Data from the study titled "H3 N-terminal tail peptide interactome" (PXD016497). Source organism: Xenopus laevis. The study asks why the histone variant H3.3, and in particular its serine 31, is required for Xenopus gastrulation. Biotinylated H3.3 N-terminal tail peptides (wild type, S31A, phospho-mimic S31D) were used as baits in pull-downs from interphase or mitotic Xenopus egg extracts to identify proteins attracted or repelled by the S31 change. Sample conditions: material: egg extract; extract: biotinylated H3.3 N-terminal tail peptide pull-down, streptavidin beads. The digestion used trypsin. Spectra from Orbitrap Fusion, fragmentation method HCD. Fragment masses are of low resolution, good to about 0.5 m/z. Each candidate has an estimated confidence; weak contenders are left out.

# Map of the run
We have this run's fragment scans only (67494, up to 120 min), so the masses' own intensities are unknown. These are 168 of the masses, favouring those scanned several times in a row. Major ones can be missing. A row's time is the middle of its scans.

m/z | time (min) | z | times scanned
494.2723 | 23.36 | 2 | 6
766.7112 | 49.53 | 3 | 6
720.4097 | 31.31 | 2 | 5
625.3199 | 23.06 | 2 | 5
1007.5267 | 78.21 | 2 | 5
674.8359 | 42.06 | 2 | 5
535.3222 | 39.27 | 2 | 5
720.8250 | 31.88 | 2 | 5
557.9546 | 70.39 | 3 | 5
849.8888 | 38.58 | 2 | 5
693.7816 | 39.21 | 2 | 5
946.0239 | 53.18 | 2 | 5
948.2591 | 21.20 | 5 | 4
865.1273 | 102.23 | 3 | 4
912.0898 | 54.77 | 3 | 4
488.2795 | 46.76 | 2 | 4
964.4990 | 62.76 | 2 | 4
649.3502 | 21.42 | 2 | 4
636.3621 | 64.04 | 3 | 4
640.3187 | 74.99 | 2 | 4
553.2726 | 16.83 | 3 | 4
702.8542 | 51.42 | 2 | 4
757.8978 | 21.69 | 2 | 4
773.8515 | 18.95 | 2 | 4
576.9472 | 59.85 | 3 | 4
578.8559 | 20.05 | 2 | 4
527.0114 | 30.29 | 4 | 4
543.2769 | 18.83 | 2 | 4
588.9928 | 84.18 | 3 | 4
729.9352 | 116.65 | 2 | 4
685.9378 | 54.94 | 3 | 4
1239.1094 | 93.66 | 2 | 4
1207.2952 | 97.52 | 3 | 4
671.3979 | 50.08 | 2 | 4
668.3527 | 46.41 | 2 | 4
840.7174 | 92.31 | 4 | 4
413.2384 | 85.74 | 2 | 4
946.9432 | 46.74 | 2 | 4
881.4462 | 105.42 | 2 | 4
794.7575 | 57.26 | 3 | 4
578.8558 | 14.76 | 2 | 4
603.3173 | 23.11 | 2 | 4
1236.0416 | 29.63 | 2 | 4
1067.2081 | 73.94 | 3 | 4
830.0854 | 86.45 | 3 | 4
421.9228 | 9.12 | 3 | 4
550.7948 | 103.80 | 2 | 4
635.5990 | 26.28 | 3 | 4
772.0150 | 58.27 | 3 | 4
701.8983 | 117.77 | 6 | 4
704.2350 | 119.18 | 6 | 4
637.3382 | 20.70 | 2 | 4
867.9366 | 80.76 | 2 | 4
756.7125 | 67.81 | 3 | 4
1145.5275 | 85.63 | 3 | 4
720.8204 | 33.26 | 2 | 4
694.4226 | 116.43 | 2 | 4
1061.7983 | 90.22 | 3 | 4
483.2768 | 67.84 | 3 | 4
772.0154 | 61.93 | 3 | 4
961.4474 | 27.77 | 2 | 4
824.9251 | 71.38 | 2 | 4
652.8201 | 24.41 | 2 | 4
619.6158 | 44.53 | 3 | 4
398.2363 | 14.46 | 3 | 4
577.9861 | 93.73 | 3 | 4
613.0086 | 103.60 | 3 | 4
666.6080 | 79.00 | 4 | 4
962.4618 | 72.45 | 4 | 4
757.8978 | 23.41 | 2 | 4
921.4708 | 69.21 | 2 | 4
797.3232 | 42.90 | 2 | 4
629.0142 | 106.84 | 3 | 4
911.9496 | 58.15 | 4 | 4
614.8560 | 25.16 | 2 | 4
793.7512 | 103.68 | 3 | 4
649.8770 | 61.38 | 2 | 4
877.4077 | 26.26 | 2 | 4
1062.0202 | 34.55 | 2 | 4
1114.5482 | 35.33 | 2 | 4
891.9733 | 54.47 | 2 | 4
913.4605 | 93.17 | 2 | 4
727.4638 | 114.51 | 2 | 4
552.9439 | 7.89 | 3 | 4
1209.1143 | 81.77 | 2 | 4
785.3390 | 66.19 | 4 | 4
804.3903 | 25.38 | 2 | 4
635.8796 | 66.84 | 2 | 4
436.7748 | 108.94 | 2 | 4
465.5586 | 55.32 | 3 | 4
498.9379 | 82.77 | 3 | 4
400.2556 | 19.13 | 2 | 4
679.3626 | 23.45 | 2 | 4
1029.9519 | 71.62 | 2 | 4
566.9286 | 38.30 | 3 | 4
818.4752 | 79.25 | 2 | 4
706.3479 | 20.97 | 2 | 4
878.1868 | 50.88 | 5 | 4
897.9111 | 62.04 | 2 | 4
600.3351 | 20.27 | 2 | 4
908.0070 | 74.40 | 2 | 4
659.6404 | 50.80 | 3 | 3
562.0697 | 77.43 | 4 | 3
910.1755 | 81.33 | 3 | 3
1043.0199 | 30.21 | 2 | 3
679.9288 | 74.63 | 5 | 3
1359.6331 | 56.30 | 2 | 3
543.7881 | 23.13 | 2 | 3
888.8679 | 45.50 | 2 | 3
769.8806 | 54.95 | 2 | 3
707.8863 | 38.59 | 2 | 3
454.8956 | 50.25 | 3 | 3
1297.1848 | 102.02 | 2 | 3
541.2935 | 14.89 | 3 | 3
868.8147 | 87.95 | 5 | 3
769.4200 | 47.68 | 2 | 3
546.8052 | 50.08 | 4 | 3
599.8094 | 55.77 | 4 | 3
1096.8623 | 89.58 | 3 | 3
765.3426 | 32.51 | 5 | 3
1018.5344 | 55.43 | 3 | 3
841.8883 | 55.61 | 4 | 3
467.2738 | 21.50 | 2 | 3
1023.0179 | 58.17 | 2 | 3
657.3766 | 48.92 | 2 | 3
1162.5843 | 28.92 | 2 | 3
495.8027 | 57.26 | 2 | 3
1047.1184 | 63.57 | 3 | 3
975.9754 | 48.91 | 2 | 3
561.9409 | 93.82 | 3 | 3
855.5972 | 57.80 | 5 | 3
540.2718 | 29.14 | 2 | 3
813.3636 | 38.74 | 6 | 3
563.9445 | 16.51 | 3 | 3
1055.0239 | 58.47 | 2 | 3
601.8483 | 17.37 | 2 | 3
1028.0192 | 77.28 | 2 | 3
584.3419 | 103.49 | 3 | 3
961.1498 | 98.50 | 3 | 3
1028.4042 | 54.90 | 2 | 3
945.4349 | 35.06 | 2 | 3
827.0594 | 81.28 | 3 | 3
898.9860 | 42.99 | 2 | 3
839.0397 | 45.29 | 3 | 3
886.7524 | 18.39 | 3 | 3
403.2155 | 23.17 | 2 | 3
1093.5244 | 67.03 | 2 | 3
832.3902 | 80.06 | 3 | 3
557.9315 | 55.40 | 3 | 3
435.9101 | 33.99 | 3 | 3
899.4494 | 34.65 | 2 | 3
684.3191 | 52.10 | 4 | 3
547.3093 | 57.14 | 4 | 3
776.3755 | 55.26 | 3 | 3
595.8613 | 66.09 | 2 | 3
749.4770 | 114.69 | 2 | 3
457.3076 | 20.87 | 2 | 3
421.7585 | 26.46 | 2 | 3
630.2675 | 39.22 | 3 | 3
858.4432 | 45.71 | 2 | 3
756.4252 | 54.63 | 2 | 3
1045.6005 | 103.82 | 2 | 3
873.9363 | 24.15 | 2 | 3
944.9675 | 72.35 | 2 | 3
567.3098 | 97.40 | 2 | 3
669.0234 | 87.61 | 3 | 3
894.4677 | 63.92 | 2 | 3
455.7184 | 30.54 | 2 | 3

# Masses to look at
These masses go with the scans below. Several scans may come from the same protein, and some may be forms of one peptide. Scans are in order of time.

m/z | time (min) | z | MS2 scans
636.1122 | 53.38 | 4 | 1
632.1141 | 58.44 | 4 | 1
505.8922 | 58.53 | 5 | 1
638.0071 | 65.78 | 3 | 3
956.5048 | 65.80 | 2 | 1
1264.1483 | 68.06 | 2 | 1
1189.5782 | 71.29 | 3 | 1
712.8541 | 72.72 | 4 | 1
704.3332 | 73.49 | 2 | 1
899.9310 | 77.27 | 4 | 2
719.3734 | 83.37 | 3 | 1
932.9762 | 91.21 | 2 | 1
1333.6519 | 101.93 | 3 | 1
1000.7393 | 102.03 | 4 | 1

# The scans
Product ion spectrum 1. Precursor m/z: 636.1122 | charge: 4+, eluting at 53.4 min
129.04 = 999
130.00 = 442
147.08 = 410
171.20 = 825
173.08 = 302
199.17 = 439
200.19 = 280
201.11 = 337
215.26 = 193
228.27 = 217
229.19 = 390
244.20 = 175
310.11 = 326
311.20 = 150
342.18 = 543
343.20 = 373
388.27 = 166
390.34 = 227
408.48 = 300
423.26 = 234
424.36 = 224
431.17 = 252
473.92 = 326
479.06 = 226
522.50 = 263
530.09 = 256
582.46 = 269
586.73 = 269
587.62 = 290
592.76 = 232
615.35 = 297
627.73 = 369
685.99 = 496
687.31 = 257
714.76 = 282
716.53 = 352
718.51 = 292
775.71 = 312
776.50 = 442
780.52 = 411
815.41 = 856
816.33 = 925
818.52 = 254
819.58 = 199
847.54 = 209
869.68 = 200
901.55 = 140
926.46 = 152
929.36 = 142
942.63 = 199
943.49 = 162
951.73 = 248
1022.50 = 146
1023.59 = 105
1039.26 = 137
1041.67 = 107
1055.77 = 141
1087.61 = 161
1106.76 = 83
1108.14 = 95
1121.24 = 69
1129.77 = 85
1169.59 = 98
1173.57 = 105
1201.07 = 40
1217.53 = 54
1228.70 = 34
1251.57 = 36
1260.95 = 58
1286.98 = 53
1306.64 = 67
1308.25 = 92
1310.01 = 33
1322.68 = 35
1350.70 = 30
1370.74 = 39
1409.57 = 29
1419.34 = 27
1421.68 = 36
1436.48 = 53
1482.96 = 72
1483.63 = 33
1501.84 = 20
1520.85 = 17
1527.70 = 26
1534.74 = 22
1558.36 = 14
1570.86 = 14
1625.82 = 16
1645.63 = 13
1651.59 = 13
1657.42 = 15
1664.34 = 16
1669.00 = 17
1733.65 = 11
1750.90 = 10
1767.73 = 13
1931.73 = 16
Top hit: VVQGKEPAHLISLFGGKPM[Oxidation]IIYK (secure, 99%)
Source protein: Gelsolin (gsn.S, A0A8J0TN99)
Assignments:
147.08  y1
310.11  y2
423.26  y3
342.18  y5^2+
780.52  y6
1022.50  y9
1169.59  y10
1482.96  y13
199.17  b2
473.92  b9^2+
586.73  b11^2+
687.31  b13^2+
129.04  y1-18
1041.67  b10-18
1501.84  b14-18
171.20  a2
1023.59  y9 isotope

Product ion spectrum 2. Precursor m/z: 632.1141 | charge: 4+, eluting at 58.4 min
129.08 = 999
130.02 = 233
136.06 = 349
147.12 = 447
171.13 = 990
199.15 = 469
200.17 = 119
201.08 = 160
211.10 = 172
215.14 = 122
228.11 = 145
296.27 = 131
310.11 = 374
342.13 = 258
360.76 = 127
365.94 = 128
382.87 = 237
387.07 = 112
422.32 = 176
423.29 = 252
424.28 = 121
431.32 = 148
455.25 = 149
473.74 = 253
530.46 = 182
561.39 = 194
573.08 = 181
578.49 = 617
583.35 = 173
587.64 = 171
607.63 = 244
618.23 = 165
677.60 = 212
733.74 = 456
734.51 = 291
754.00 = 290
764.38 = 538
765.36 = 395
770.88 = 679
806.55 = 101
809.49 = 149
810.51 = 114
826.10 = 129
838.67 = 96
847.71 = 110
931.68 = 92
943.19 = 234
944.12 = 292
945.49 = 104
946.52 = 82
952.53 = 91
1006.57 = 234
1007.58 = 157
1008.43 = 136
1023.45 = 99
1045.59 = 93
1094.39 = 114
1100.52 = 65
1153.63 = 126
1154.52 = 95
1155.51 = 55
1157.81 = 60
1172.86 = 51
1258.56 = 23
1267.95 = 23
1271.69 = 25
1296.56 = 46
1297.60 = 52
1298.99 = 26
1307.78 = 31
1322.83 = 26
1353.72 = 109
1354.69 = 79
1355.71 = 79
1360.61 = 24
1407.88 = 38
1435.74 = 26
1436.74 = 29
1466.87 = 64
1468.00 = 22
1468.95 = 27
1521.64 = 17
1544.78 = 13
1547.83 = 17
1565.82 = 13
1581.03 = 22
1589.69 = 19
Relative to scan 1, the neutral mass is about 15.99 Da lighter. Shared peaks include that scan's b2, b9^2+, y1, y2 and y3. Shifted by that mass: scan 1's y6 to 764.38, y9 to 1006.57, y10 to 1153.63, y13 to 1466.87.
Top hit: VVQGKEPAHLISLFGGKPMIIYK (secure, 99%)
Source protein: Gelsolin (gsn.S, A0A8J0TN99)
Assignments:
147.12  y1
310.11  y2
423.29  y3
764.38  y6
382.87  y6^2+
1006.57  y9
1153.63  y10
1353.72  y12
677.60  y12^2+
1466.87  y13
573.08  y15^3+
943.19  y17^2+
199.15  b2
809.49  b8
473.74  b9^2+
530.46  b10^2+
1172.86  b11
129.08  y1-18
171.13  a2
733.74  y13^2+ or y20^3+
136.06  imm Y
1154.52  y10 isotope
1354.69  y12 isotope
1468.00  y13 isotope

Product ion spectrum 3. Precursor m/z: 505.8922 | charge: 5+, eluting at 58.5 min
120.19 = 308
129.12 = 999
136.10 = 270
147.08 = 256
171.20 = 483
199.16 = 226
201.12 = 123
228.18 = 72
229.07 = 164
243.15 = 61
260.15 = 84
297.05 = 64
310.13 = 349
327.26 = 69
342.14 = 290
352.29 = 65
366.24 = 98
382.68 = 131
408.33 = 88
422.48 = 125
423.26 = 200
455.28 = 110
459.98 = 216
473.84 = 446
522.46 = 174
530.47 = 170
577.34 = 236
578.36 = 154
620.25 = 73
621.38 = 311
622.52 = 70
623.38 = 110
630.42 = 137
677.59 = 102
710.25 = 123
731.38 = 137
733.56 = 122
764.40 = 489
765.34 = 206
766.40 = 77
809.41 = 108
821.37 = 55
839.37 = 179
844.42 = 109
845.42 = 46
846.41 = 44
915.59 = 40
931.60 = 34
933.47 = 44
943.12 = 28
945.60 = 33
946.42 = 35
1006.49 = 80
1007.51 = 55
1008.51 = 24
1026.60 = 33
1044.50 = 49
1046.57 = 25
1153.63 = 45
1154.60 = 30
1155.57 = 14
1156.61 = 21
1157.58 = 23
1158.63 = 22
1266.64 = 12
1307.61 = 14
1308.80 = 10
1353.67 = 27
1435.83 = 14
Same neutral mass as scan 2, at another charge and at about the same time. Recurring here: that scan's y3, y6, y6^2+, y9, y10, y12, y12^2+ and y17^2+.
Top hit: VVQGKEPAHLISLFGGKPMIIYK (secure, 99%)
Source protein: Gelsolin (gsn.S, A0A8J0TN99)
Assignments:
147.08  y1
310.13  y2
423.26  y3
764.40  y6
382.68  y6^2+
1006.49  y9
1153.63  y10
577.34  y10^2+
1266.64  y11
1353.67  y12
677.59  y12^2+
943.12  y17^2+
199.16  b2
327.26  b3
809.41  b8
946.42  b9
473.84  b9^2+
530.47  b10^2+
630.42  b12^2+
129.12  y1-18
931.60  y8-18
366.24  b4-18
621.38  b12-18^2+
171.20  a2
120.19  imm F
136.10  imm Y
765.34  y6 isotope

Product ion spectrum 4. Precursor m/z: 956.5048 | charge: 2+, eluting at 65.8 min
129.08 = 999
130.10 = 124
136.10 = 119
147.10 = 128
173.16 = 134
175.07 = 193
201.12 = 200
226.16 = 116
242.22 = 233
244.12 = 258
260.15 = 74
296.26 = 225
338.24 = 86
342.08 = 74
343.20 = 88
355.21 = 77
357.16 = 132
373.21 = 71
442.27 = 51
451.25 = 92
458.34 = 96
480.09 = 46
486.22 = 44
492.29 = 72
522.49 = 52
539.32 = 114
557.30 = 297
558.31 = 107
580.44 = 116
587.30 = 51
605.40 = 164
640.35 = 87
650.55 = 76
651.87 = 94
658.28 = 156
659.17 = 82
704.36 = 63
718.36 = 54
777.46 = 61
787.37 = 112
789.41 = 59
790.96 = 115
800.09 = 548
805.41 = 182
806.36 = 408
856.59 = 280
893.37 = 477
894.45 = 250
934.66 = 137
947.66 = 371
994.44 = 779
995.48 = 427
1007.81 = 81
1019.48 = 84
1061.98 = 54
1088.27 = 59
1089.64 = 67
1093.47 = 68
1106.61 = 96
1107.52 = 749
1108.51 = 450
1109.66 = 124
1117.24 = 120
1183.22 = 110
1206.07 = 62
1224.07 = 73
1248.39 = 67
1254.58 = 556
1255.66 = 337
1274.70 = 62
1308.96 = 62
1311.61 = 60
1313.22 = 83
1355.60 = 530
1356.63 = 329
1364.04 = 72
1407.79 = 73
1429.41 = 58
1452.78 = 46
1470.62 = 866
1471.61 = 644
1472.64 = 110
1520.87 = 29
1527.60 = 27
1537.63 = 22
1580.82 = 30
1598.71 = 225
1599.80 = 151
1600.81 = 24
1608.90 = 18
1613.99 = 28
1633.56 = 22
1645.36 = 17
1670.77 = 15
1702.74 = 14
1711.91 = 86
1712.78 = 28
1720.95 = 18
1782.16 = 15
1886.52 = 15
Top hit: VTIKDTFLTSPEELYR (secure, 99%)
Source protein: Activator of 90 kDa heat shock protein ATPase homolog 1 (ahsa1.L, Q6GQ65)
Assignments:
175.07  y1
338.24  y2
451.25  y3
580.44  y4
806.36  y6
893.37  y7
994.44  y8
1107.52  y9
1254.58  y10
1355.60  y11
1470.62  y12
1598.71  y13
800.09  y13^2+
1711.91  y14
856.59  y14^2+
201.12  b2
442.27  b4
557.30  b5
658.28  b6
805.41  b7
1019.48  b9
1106.61  b10
789.41  y6-17
1452.78  y12-18
1580.82  y13-18
790.96  y13-18^2+
296.26  b3-18
539.32  b5-18
640.35  b6-18
787.37  b7-18
173.16  a2
777.46  a7
947.66  precursor-18^2+
136.10  imm Y
558.31  b5 isotope
659.17  b6 isotope
894.45  y7 isotope
995.48  y8 isotope
1108.51  y9 isotope
1255.66  y10 isotope
1356.63  y11 isotope
1471.61  y12 isotope
1599.80  y13 isotope
1712.78  y14 isotope

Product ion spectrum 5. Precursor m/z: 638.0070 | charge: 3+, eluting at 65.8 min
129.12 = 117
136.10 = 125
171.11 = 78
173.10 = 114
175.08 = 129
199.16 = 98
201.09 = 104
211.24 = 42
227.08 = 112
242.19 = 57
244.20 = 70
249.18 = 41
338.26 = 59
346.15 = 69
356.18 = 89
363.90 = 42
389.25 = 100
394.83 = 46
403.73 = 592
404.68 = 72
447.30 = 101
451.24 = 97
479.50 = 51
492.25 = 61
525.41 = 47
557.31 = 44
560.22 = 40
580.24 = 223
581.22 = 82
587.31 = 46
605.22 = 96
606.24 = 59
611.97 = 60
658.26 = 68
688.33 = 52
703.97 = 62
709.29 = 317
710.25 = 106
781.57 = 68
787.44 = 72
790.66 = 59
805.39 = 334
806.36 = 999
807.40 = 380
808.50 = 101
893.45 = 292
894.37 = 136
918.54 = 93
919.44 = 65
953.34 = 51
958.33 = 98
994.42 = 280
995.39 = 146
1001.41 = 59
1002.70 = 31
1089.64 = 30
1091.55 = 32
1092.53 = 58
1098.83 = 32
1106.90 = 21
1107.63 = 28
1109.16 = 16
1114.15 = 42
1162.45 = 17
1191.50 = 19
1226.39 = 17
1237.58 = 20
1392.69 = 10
Same neutral mass as scan 4, at another charge and at about the same time. The peaks in common include that scan's y1, y2, y3, y4, y6, y7, y8 and y9.
Top hit: VTIKDTFLTSPEELYR (secure, 99%)
Source protein: Activator of 90 kDa heat shock protein ATPase homolog 1 (ahsa1.L, Q6GQ65)
Assignments:
175.08  y1
338.26  y2
451.24  y3
580.24  y4
709.29  y5
806.36  y6
893.45  y7
447.30  y7^2+
994.42  y8
1107.63  y9
605.22  y15^3+
201.09  b2
557.31  b5
805.39  b7
918.54  b8
1237.58  y10-17
787.44  b7-18
173.10  a2
136.10  imm Y
581.22  y4 isotope
710.25  y5 isotope
807.40  y6 isotope
894.37  y7 isotope
919.44  b8 isotope
995.39  y8 isotope

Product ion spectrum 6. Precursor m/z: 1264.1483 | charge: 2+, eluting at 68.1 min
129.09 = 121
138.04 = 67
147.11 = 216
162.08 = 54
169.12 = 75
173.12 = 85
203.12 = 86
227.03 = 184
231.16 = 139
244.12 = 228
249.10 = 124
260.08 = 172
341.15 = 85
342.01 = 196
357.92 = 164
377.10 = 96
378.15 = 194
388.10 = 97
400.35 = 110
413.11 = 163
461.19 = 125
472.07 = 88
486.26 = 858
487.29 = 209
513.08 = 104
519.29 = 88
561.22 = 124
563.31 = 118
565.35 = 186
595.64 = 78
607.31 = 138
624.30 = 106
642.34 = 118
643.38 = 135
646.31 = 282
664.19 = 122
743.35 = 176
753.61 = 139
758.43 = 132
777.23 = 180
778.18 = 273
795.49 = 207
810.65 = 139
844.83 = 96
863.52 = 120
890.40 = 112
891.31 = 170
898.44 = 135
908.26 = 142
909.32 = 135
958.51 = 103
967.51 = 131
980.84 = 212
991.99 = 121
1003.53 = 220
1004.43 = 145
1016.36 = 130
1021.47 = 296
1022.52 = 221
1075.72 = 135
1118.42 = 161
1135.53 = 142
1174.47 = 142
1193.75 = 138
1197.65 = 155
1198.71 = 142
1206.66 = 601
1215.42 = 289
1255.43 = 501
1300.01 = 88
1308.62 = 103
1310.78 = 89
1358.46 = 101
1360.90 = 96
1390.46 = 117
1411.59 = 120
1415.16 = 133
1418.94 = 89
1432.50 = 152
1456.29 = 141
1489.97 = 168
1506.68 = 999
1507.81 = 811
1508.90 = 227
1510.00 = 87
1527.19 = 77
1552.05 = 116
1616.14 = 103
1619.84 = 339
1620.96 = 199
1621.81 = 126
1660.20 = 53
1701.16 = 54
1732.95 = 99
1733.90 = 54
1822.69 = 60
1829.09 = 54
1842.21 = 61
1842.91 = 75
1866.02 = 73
Top hit: TEFTQGMILPTANGVSHTGVPEIK (secure, 99%)
Source protein: Activator of 90 kDa heat shock protein ATPase homolog 1 (ahsa1.L, Q6GQ65)
Assignments:
147.11  y1
260.08  y2
486.26  y4
642.34  y6
743.35  y7
967.51  y9
1308.62  y13
1506.68  y15
1619.84  y16
810.65  y16^2+
1732.95  y17
1075.72  y21^2+
231.16  b2
378.15  b3
607.31  b5
664.19  b6
908.26  b8
1021.47  b9
1118.42  b10
129.09  y1-18
624.30  y6-18
461.19  b4-18
777.23  b7-18
778.18  b7-17
890.40  b8-18
891.31  b8-17
1003.53  b9-18
203.12  a2
1255.43  precursor-18^2+
487.29  y4 isotope
1022.52  b9 isotope
1507.81  y15 isotope
1620.96  y16 isotope
1733.90  y17 isotope

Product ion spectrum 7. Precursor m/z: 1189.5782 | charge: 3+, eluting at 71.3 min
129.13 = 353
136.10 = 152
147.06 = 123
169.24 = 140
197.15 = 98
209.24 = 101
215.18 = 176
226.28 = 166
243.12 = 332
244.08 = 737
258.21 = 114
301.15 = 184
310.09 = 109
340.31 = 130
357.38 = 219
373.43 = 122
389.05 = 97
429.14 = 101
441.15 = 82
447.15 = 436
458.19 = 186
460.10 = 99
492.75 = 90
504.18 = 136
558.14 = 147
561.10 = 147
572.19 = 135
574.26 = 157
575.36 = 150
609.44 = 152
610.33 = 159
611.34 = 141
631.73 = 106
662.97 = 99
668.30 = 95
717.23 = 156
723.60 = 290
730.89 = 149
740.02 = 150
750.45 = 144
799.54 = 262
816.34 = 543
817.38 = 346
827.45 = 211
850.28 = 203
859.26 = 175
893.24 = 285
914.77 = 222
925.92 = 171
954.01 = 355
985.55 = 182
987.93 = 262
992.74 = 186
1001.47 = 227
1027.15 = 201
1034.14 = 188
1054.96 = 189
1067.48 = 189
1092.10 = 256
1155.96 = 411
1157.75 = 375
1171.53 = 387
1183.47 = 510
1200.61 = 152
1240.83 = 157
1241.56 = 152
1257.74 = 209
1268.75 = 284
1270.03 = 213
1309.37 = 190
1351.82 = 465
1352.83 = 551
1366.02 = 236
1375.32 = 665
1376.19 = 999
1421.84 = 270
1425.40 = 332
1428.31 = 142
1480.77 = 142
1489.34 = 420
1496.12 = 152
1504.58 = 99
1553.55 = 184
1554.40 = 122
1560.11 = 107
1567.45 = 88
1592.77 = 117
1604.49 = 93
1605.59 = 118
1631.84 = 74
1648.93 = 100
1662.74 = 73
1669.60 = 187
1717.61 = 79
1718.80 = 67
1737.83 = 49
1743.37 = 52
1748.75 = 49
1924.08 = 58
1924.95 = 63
Top hit: IENCEKVPVLESHYGQFYGGDSYIILYHYK at M+2 (secure, 98%)
Source protein: Gelsolin (gsn.S, A0A8J0TN99)
Assignments:
147.06  y1
310.09  y2
447.15  y3
610.33  y4
723.60  y5
1924.08  y16
1155.96  y19^2+
1375.32  y23^2+
1553.55  y26^2+
243.12  b2
460.10  b4
717.23  b6
816.34  b7
740.02  b13^2+
850.28  b15^2+
987.93  b17^2+
1183.47  b21^2+
1421.84  b25^2+
1560.11  b27^2+
129.13  y1-18
429.14  y3-18
572.19  b5-17
215.18  a2
136.10  imm Y
817.38  b7 isotope
1924.95  y16 isotope

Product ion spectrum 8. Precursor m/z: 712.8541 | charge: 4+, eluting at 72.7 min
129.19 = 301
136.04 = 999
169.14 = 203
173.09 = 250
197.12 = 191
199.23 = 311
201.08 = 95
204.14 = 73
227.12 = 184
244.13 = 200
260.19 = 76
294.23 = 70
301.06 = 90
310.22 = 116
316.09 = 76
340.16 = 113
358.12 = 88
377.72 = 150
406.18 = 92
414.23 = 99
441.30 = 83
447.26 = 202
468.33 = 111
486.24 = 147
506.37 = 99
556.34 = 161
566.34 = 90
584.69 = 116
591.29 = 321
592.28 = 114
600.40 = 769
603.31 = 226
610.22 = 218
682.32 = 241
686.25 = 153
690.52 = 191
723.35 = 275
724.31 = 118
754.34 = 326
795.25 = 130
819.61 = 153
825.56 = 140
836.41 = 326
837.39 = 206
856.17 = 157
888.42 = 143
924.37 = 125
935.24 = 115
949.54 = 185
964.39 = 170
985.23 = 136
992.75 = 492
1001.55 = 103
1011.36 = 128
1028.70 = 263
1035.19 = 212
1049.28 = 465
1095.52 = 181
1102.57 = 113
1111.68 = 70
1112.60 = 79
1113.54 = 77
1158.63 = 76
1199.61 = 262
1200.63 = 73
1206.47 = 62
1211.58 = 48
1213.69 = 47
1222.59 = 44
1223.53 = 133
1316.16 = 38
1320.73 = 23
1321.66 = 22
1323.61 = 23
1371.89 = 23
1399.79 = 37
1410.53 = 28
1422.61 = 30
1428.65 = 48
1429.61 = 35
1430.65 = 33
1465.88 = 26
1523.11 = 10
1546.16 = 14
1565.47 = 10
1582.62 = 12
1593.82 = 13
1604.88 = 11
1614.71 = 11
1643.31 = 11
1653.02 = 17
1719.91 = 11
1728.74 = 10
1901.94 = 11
Top hit: VPVLESHYGQFYGGDSYIILYHYK (probable, 90%)
Source protein: Gelsolin (gsn.S, A0A8J0TN99)
Assignments:
310.22  y2
447.26  y3
610.22  y4
723.35  y5
836.41  y6
949.54  y7
1199.61  y9
600.40  y9^2+
686.25  y11^2+
1428.65  y12
197.12  b2
825.56  b15^2+
129.19  y1-18
1095.52  y8-17
1035.19  y17-18^2+
1211.58  y20-18^2+
964.39  b9-18
169.14  a2
136.04  imm Y
724.31  y5 isotope
837.39  y6 isotope
1200.63  y9 isotope
1429.61  y12 isotope

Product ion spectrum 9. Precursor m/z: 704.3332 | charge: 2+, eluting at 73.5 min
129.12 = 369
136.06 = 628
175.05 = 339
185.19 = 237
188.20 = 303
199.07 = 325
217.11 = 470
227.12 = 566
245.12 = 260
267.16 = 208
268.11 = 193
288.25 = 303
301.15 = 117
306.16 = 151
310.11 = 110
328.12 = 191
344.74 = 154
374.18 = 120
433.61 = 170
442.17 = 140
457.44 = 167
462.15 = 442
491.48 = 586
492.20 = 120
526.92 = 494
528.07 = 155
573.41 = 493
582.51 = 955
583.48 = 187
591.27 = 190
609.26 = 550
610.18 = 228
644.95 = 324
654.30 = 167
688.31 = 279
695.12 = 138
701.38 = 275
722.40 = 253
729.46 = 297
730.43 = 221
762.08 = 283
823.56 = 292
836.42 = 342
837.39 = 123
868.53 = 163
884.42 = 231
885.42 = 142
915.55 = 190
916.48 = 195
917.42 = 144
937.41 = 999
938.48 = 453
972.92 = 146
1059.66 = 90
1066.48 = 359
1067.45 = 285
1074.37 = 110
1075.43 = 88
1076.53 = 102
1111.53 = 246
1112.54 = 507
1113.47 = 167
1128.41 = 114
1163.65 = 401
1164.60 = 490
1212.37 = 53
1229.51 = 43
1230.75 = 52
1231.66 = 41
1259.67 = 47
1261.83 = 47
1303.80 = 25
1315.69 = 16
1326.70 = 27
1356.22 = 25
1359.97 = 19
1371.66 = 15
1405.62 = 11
Top hit: DEPETNLFGVMR (secure, 99%)
Source protein: Activator of 90 kDa heat shock protein ATPase homolog 1 (ahsa1.L, Q6GQ65)
Assignments:
175.05  y1
306.16  y2
462.15  y4
609.26  y5
722.40  y6
836.42  y7
937.41  y8
1066.48  y9
1163.65  y10
582.51  y10^2+
245.12  b2
591.27  y5-18
217.11  a2
695.12  precursor-18^2+
610.18  y5 isotope
837.39  y7 isotope
938.48  y8 isotope
1067.45  y9 isotope

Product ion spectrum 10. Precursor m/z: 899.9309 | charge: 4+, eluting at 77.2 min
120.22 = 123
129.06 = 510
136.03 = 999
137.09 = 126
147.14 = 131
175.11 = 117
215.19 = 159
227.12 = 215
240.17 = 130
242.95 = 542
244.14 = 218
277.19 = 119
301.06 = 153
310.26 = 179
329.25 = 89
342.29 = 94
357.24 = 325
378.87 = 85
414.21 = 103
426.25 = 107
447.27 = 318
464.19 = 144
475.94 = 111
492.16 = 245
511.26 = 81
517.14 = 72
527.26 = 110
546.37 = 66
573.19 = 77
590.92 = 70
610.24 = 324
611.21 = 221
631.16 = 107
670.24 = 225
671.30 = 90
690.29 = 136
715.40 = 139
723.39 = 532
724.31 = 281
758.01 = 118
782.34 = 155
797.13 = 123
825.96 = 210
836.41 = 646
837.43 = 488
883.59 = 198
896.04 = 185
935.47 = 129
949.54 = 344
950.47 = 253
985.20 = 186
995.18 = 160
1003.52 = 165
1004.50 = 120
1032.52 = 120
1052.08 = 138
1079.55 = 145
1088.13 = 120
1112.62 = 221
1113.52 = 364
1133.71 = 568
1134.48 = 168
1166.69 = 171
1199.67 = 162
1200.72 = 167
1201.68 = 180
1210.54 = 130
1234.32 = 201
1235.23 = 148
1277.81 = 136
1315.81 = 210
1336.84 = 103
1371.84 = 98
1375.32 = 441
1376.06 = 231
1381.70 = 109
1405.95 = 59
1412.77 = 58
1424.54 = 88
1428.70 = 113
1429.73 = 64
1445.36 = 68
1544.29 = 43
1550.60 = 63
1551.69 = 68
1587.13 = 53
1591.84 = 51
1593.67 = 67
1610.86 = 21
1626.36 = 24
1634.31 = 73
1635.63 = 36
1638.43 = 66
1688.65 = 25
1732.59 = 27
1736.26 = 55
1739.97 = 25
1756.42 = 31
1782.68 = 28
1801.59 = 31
Against scan 8, the neutral mass is about 748.31 Da heavier. Shared peaks include scan 8's y2, y3, y4, y5, y6, y7, y9 and y12.
Top hit: IENC[Dioxidation]EKVPVLESHYGQFYGGDSYIILYHYK (probable, 90%)
Source protein: Gelsolin (gsn.S, A0A8J0TN99)
Assignments:
147.14  y1
310.26  y2
447.27  y3
610.24  y4
723.39  y5
836.41  y6
949.54  y7
1112.62  y8
1199.67  y9
1428.70  y12
1591.84  y13
1375.32  y23^2+
242.95  b2
357.24  b3
492.16  b4
1003.52  b17^2+
1113.52  b19^2+
883.59  b23^3+
129.06  y1-18
1544.29  y26-18^2+
1315.81  b23-18^2+
329.25  a3
464.19  a4 or b8-18^2+
136.03  imm Y
724.31  y5 isotope
950.47  y7 isotope
1429.73  y12 isotope

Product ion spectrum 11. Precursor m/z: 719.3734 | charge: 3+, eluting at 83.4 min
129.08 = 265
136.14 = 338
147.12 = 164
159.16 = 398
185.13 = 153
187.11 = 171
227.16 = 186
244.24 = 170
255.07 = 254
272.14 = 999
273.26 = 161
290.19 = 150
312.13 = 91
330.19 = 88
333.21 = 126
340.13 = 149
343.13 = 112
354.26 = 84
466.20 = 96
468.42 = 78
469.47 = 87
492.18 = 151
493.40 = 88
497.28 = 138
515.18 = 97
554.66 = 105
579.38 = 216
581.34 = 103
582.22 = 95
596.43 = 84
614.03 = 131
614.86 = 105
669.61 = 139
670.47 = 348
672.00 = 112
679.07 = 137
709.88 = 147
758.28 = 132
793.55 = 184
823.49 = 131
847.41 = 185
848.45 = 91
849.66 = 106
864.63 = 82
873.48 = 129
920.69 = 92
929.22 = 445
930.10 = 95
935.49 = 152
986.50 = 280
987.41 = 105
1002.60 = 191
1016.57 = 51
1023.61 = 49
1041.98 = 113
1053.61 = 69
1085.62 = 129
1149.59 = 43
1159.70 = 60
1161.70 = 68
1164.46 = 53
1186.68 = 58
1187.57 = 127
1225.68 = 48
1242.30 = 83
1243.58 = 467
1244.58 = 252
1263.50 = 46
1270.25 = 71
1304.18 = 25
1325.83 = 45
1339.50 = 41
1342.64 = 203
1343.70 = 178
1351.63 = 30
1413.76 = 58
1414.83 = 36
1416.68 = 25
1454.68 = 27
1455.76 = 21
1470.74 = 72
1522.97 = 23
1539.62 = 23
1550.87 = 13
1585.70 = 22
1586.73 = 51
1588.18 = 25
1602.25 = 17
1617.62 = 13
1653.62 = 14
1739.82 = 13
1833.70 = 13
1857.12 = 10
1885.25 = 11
Top hit: WIGTIDGAVGTVYEDLRYK (secure, 99%)
Source protein: Ubiquitin-conjugating enzyme E2 C (ube2c, P56616)
Assignments:
147.12  y1
466.20  y3
579.38  y4
290.19  y4^2+
823.49  y6
986.50  y7
1085.62  y8
1186.68  y9
1243.58  y10
1342.64  y11
672.00  y11^2+
1413.76  y12
1470.74  y13
1585.70  y14
793.55  y14^2+
929.22  y17^2+
129.08  y1-18
1225.68  y10-18
1053.61  b11-18
272.14  a2
136.14  imm Y
159.16  imm W
987.41  y7 isotope
1244.58  y10 isotope
1343.70  y11 isotope
1414.83  y12 isotope

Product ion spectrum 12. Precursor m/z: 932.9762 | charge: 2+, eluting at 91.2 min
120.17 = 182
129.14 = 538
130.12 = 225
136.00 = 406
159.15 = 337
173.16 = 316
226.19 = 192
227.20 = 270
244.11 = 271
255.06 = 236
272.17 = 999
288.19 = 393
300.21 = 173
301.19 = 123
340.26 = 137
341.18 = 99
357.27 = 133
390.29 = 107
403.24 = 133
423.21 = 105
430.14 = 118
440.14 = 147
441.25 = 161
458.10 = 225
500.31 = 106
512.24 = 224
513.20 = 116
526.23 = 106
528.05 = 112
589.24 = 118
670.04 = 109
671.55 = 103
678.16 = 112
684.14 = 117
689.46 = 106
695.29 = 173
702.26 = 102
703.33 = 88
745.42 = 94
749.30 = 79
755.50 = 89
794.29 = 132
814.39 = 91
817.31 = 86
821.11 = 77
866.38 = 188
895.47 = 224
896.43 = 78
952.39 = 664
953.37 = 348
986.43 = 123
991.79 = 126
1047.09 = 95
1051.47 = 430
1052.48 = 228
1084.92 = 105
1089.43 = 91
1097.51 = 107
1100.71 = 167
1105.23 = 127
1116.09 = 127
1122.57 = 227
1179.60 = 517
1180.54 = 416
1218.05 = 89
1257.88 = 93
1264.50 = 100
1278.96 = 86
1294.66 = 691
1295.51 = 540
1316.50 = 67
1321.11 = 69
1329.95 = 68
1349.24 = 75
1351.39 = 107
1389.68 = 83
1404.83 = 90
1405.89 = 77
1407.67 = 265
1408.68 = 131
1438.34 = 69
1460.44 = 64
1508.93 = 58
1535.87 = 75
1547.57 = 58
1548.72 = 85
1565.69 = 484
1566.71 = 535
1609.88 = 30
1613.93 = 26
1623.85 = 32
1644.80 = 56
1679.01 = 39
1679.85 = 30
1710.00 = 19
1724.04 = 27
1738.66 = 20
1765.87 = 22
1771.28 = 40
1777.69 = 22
Relative to scan 11, this peptide measures about 291.16 Da lighter. Moved by the same mass: scan 11's y4 to 288.19 (y2 here), y7 to 695.29 (y5 here), y8 to 794.29 (y6 here), y9 to 895.47 (y7 here), y10 to 952.39 (y8 here).
Top hit: WIGTIDGAVGTVYEDLR (secure, 99%)
Source protein: Ubiquitin-conjugating enzyme E2 C (ube2c, P56616)
Assignments:
288.19  y2
403.24  y3
695.29  y5
794.29  y6
895.47  y7
952.39  y8
1051.47  y9
526.23  y9^2+
1122.57  y10
1179.60  y11
1294.66  y12
1407.67  y13
1565.69  y15
1679.01  y16
300.21  b2
357.27  b3
458.10  b4
814.39  b8
1389.68  y13-18
1548.72  y15-17
440.14  b4-18
272.17  a2
430.14  a4
136.00  imm Y
953.37  y8 isotope
1052.48  y9 isotope
1180.54  y11 isotope
1295.51  y12 isotope
1408.68  y13 isotope
1566.71  y15 isotope
1679.85  y16 isotope

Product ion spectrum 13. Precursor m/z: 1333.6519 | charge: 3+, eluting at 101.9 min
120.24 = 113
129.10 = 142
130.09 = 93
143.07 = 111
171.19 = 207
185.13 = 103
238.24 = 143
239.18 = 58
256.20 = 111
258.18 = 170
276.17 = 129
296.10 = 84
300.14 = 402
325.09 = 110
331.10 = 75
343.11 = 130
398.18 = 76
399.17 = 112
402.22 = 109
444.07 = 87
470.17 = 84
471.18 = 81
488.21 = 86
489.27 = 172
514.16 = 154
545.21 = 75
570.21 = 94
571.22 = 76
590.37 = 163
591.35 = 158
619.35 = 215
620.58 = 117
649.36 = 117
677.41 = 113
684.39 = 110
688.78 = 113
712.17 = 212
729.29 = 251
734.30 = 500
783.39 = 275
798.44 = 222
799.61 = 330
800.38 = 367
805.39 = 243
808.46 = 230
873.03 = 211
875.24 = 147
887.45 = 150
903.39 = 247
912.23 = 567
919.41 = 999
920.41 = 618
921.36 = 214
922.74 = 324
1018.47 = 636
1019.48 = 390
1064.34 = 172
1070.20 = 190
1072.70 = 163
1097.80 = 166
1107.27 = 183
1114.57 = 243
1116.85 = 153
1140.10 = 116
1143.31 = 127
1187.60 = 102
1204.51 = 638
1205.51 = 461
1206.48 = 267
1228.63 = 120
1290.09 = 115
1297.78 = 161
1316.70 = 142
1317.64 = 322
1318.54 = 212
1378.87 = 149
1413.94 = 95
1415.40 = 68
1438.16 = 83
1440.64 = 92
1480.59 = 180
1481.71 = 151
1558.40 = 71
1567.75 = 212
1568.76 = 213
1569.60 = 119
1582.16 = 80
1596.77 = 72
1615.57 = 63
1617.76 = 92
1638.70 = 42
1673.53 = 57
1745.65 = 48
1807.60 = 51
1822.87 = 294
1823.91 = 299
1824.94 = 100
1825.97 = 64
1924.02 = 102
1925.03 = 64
Top hit: AVEVDNTASNLNSNDAFVLTTPSASYLWVGQGSTNVEK (secure, 99%)
Source protein: Gelsolin (gsn.S, A0A8J0TN99)
Assignments:
276.17  y2
489.27  y4
590.37  y5
677.41  y6
734.30  y7
919.41  y9
1018.47  y10
1204.51  y11
1317.64  y12
1480.59  y13
1567.75  y14
1638.70  y15
1822.87  y17
912.23  y17^2+
1924.02  y18
171.19  b2
300.14  b3
399.17  b4
514.16  b5
729.29  b7
800.38  b8
887.45  b9
1114.57  b11
1615.57  b16
808.46  b16^2+
129.10  y1-18
783.39  b8-17
1745.65  b17-17
143.07  a2
920.41  y9 isotope
1019.48  y10 isotope
1205.51  y11 isotope
1318.54  y12 isotope
1481.71  y13 isotope
1568.76  y14 isotope
1823.91  y17 isotope
1925.03  y18 isotope

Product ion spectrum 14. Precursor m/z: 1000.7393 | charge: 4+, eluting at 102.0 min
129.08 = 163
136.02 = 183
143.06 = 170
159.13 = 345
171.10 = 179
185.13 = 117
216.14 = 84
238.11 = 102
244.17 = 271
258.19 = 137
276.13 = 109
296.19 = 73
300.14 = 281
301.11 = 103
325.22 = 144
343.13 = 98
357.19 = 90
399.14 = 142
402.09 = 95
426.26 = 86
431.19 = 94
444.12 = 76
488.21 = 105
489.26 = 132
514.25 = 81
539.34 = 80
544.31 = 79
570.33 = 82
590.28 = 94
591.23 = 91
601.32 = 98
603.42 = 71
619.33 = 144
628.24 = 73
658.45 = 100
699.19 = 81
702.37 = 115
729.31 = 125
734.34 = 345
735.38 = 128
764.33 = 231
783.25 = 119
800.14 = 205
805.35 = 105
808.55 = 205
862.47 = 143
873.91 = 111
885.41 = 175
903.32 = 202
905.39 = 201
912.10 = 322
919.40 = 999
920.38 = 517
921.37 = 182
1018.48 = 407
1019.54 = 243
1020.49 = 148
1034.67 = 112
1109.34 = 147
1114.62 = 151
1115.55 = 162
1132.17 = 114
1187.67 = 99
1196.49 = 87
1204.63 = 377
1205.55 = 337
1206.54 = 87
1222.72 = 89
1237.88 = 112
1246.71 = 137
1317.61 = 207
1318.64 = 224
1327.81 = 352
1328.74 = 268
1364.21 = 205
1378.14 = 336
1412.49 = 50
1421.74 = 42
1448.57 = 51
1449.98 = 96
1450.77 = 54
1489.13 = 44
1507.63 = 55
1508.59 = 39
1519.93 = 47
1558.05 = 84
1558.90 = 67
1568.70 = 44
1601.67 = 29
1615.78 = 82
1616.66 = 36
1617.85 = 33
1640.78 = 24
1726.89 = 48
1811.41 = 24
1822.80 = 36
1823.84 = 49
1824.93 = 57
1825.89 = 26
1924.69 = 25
Top hit: AVEVDNTASNLNSNDAFVLTTPSASYLWVGQGSTNVEK at M+1 (secure, 98%)
Source protein: Gelsolin (gsn.S, A0A8J0TN99)
Assignments:
276.13  y2
489.26  y4
590.28  y5
734.34  y7
862.47  y8
919.40  y9
1018.48  y10
1204.63  y11
1317.61  y12
1822.80  y17
912.10  y17^2+
171.10  b2
300.14  b3
399.14  b4
514.25  b5
628.24  b6
729.31  b7
1114.62  b11
658.45  b13^2+
1615.78  b16
129.08  y1-18
357.19  y3-18
783.25  b8-17
143.06  a2
136.02  imm Y
159.13  imm W
735.38  y7 isotope
920.38  y9 isotope
1019.54  y10 isotope
1205.55  y11 isotope
1616.66  b16 isotope
1823.84  y17 isotope

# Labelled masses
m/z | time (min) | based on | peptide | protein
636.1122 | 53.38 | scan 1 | VVQGKEPAHLISLFGGKPM[Oxidation]IIYK | gsn.S
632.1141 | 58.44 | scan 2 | VVQGKEPAHLISLFGGKPMIIYK | gsn.S
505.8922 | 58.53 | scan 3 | VVQGKEPAHLISLFGGKPMIIYK | gsn.S
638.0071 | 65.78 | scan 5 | VTIKDTFLTSPEELYR | ahsa1.L
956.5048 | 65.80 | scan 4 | VTIKDTFLTSPEELYR | ahsa1.L
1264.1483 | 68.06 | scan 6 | TEFTQGMILPTANGVSHTGVPEIK | ahsa1.L
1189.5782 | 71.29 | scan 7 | IENCEKVPVLESHYGQFYGGDSYIILYHYK at M+2 | gsn.S
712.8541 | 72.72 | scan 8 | VPVLESHYGQFYGGDSYIILYHYK | gsn.S
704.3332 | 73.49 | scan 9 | DEPETNLFGVMR | ahsa1.L
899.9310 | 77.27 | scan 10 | IENC[Dioxidation]EKVPVLESHYGQFYGGDSYIILYHYK | gsn.S
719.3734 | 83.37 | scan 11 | WIGTIDGAVGTVYEDLRYK | ube2c
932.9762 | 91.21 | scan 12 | WIGTIDGAVGTVYEDLR | ube2c
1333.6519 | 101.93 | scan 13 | AVEVDNTASNLNSNDAFVLTTPSASYLWVGQGSTNVEK | gsn.S
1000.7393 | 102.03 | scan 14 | AVEVDNTASNLNSNDAFVLTTPSASYLWVGQGSTNVEK at M+1 | gsn.S

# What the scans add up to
- Scans 1, 2, 3, 7, 8, 10, 13 and 14: 4 peptides of Gelsolin (gsn.S, A0A8J0TN99). These scans cover residues 417-446, 496-518 and 548-585 of its 751 residues.
- Scans 4, 5, 6 and 9: 3 peptides of Activator of 90 kDa heat shock protein ATPase homolog 1 (ahsa1.L, Q6GQ65). These scans cover residues 126-137, 157-180 and 208-223 of its 337 residues.
- Scans 11 and 12: 2 peptides of Ubiquitin-conjugating enzyme E2 C (ube2c, P56616). These scans cover residues 62-80 of its 179 residues.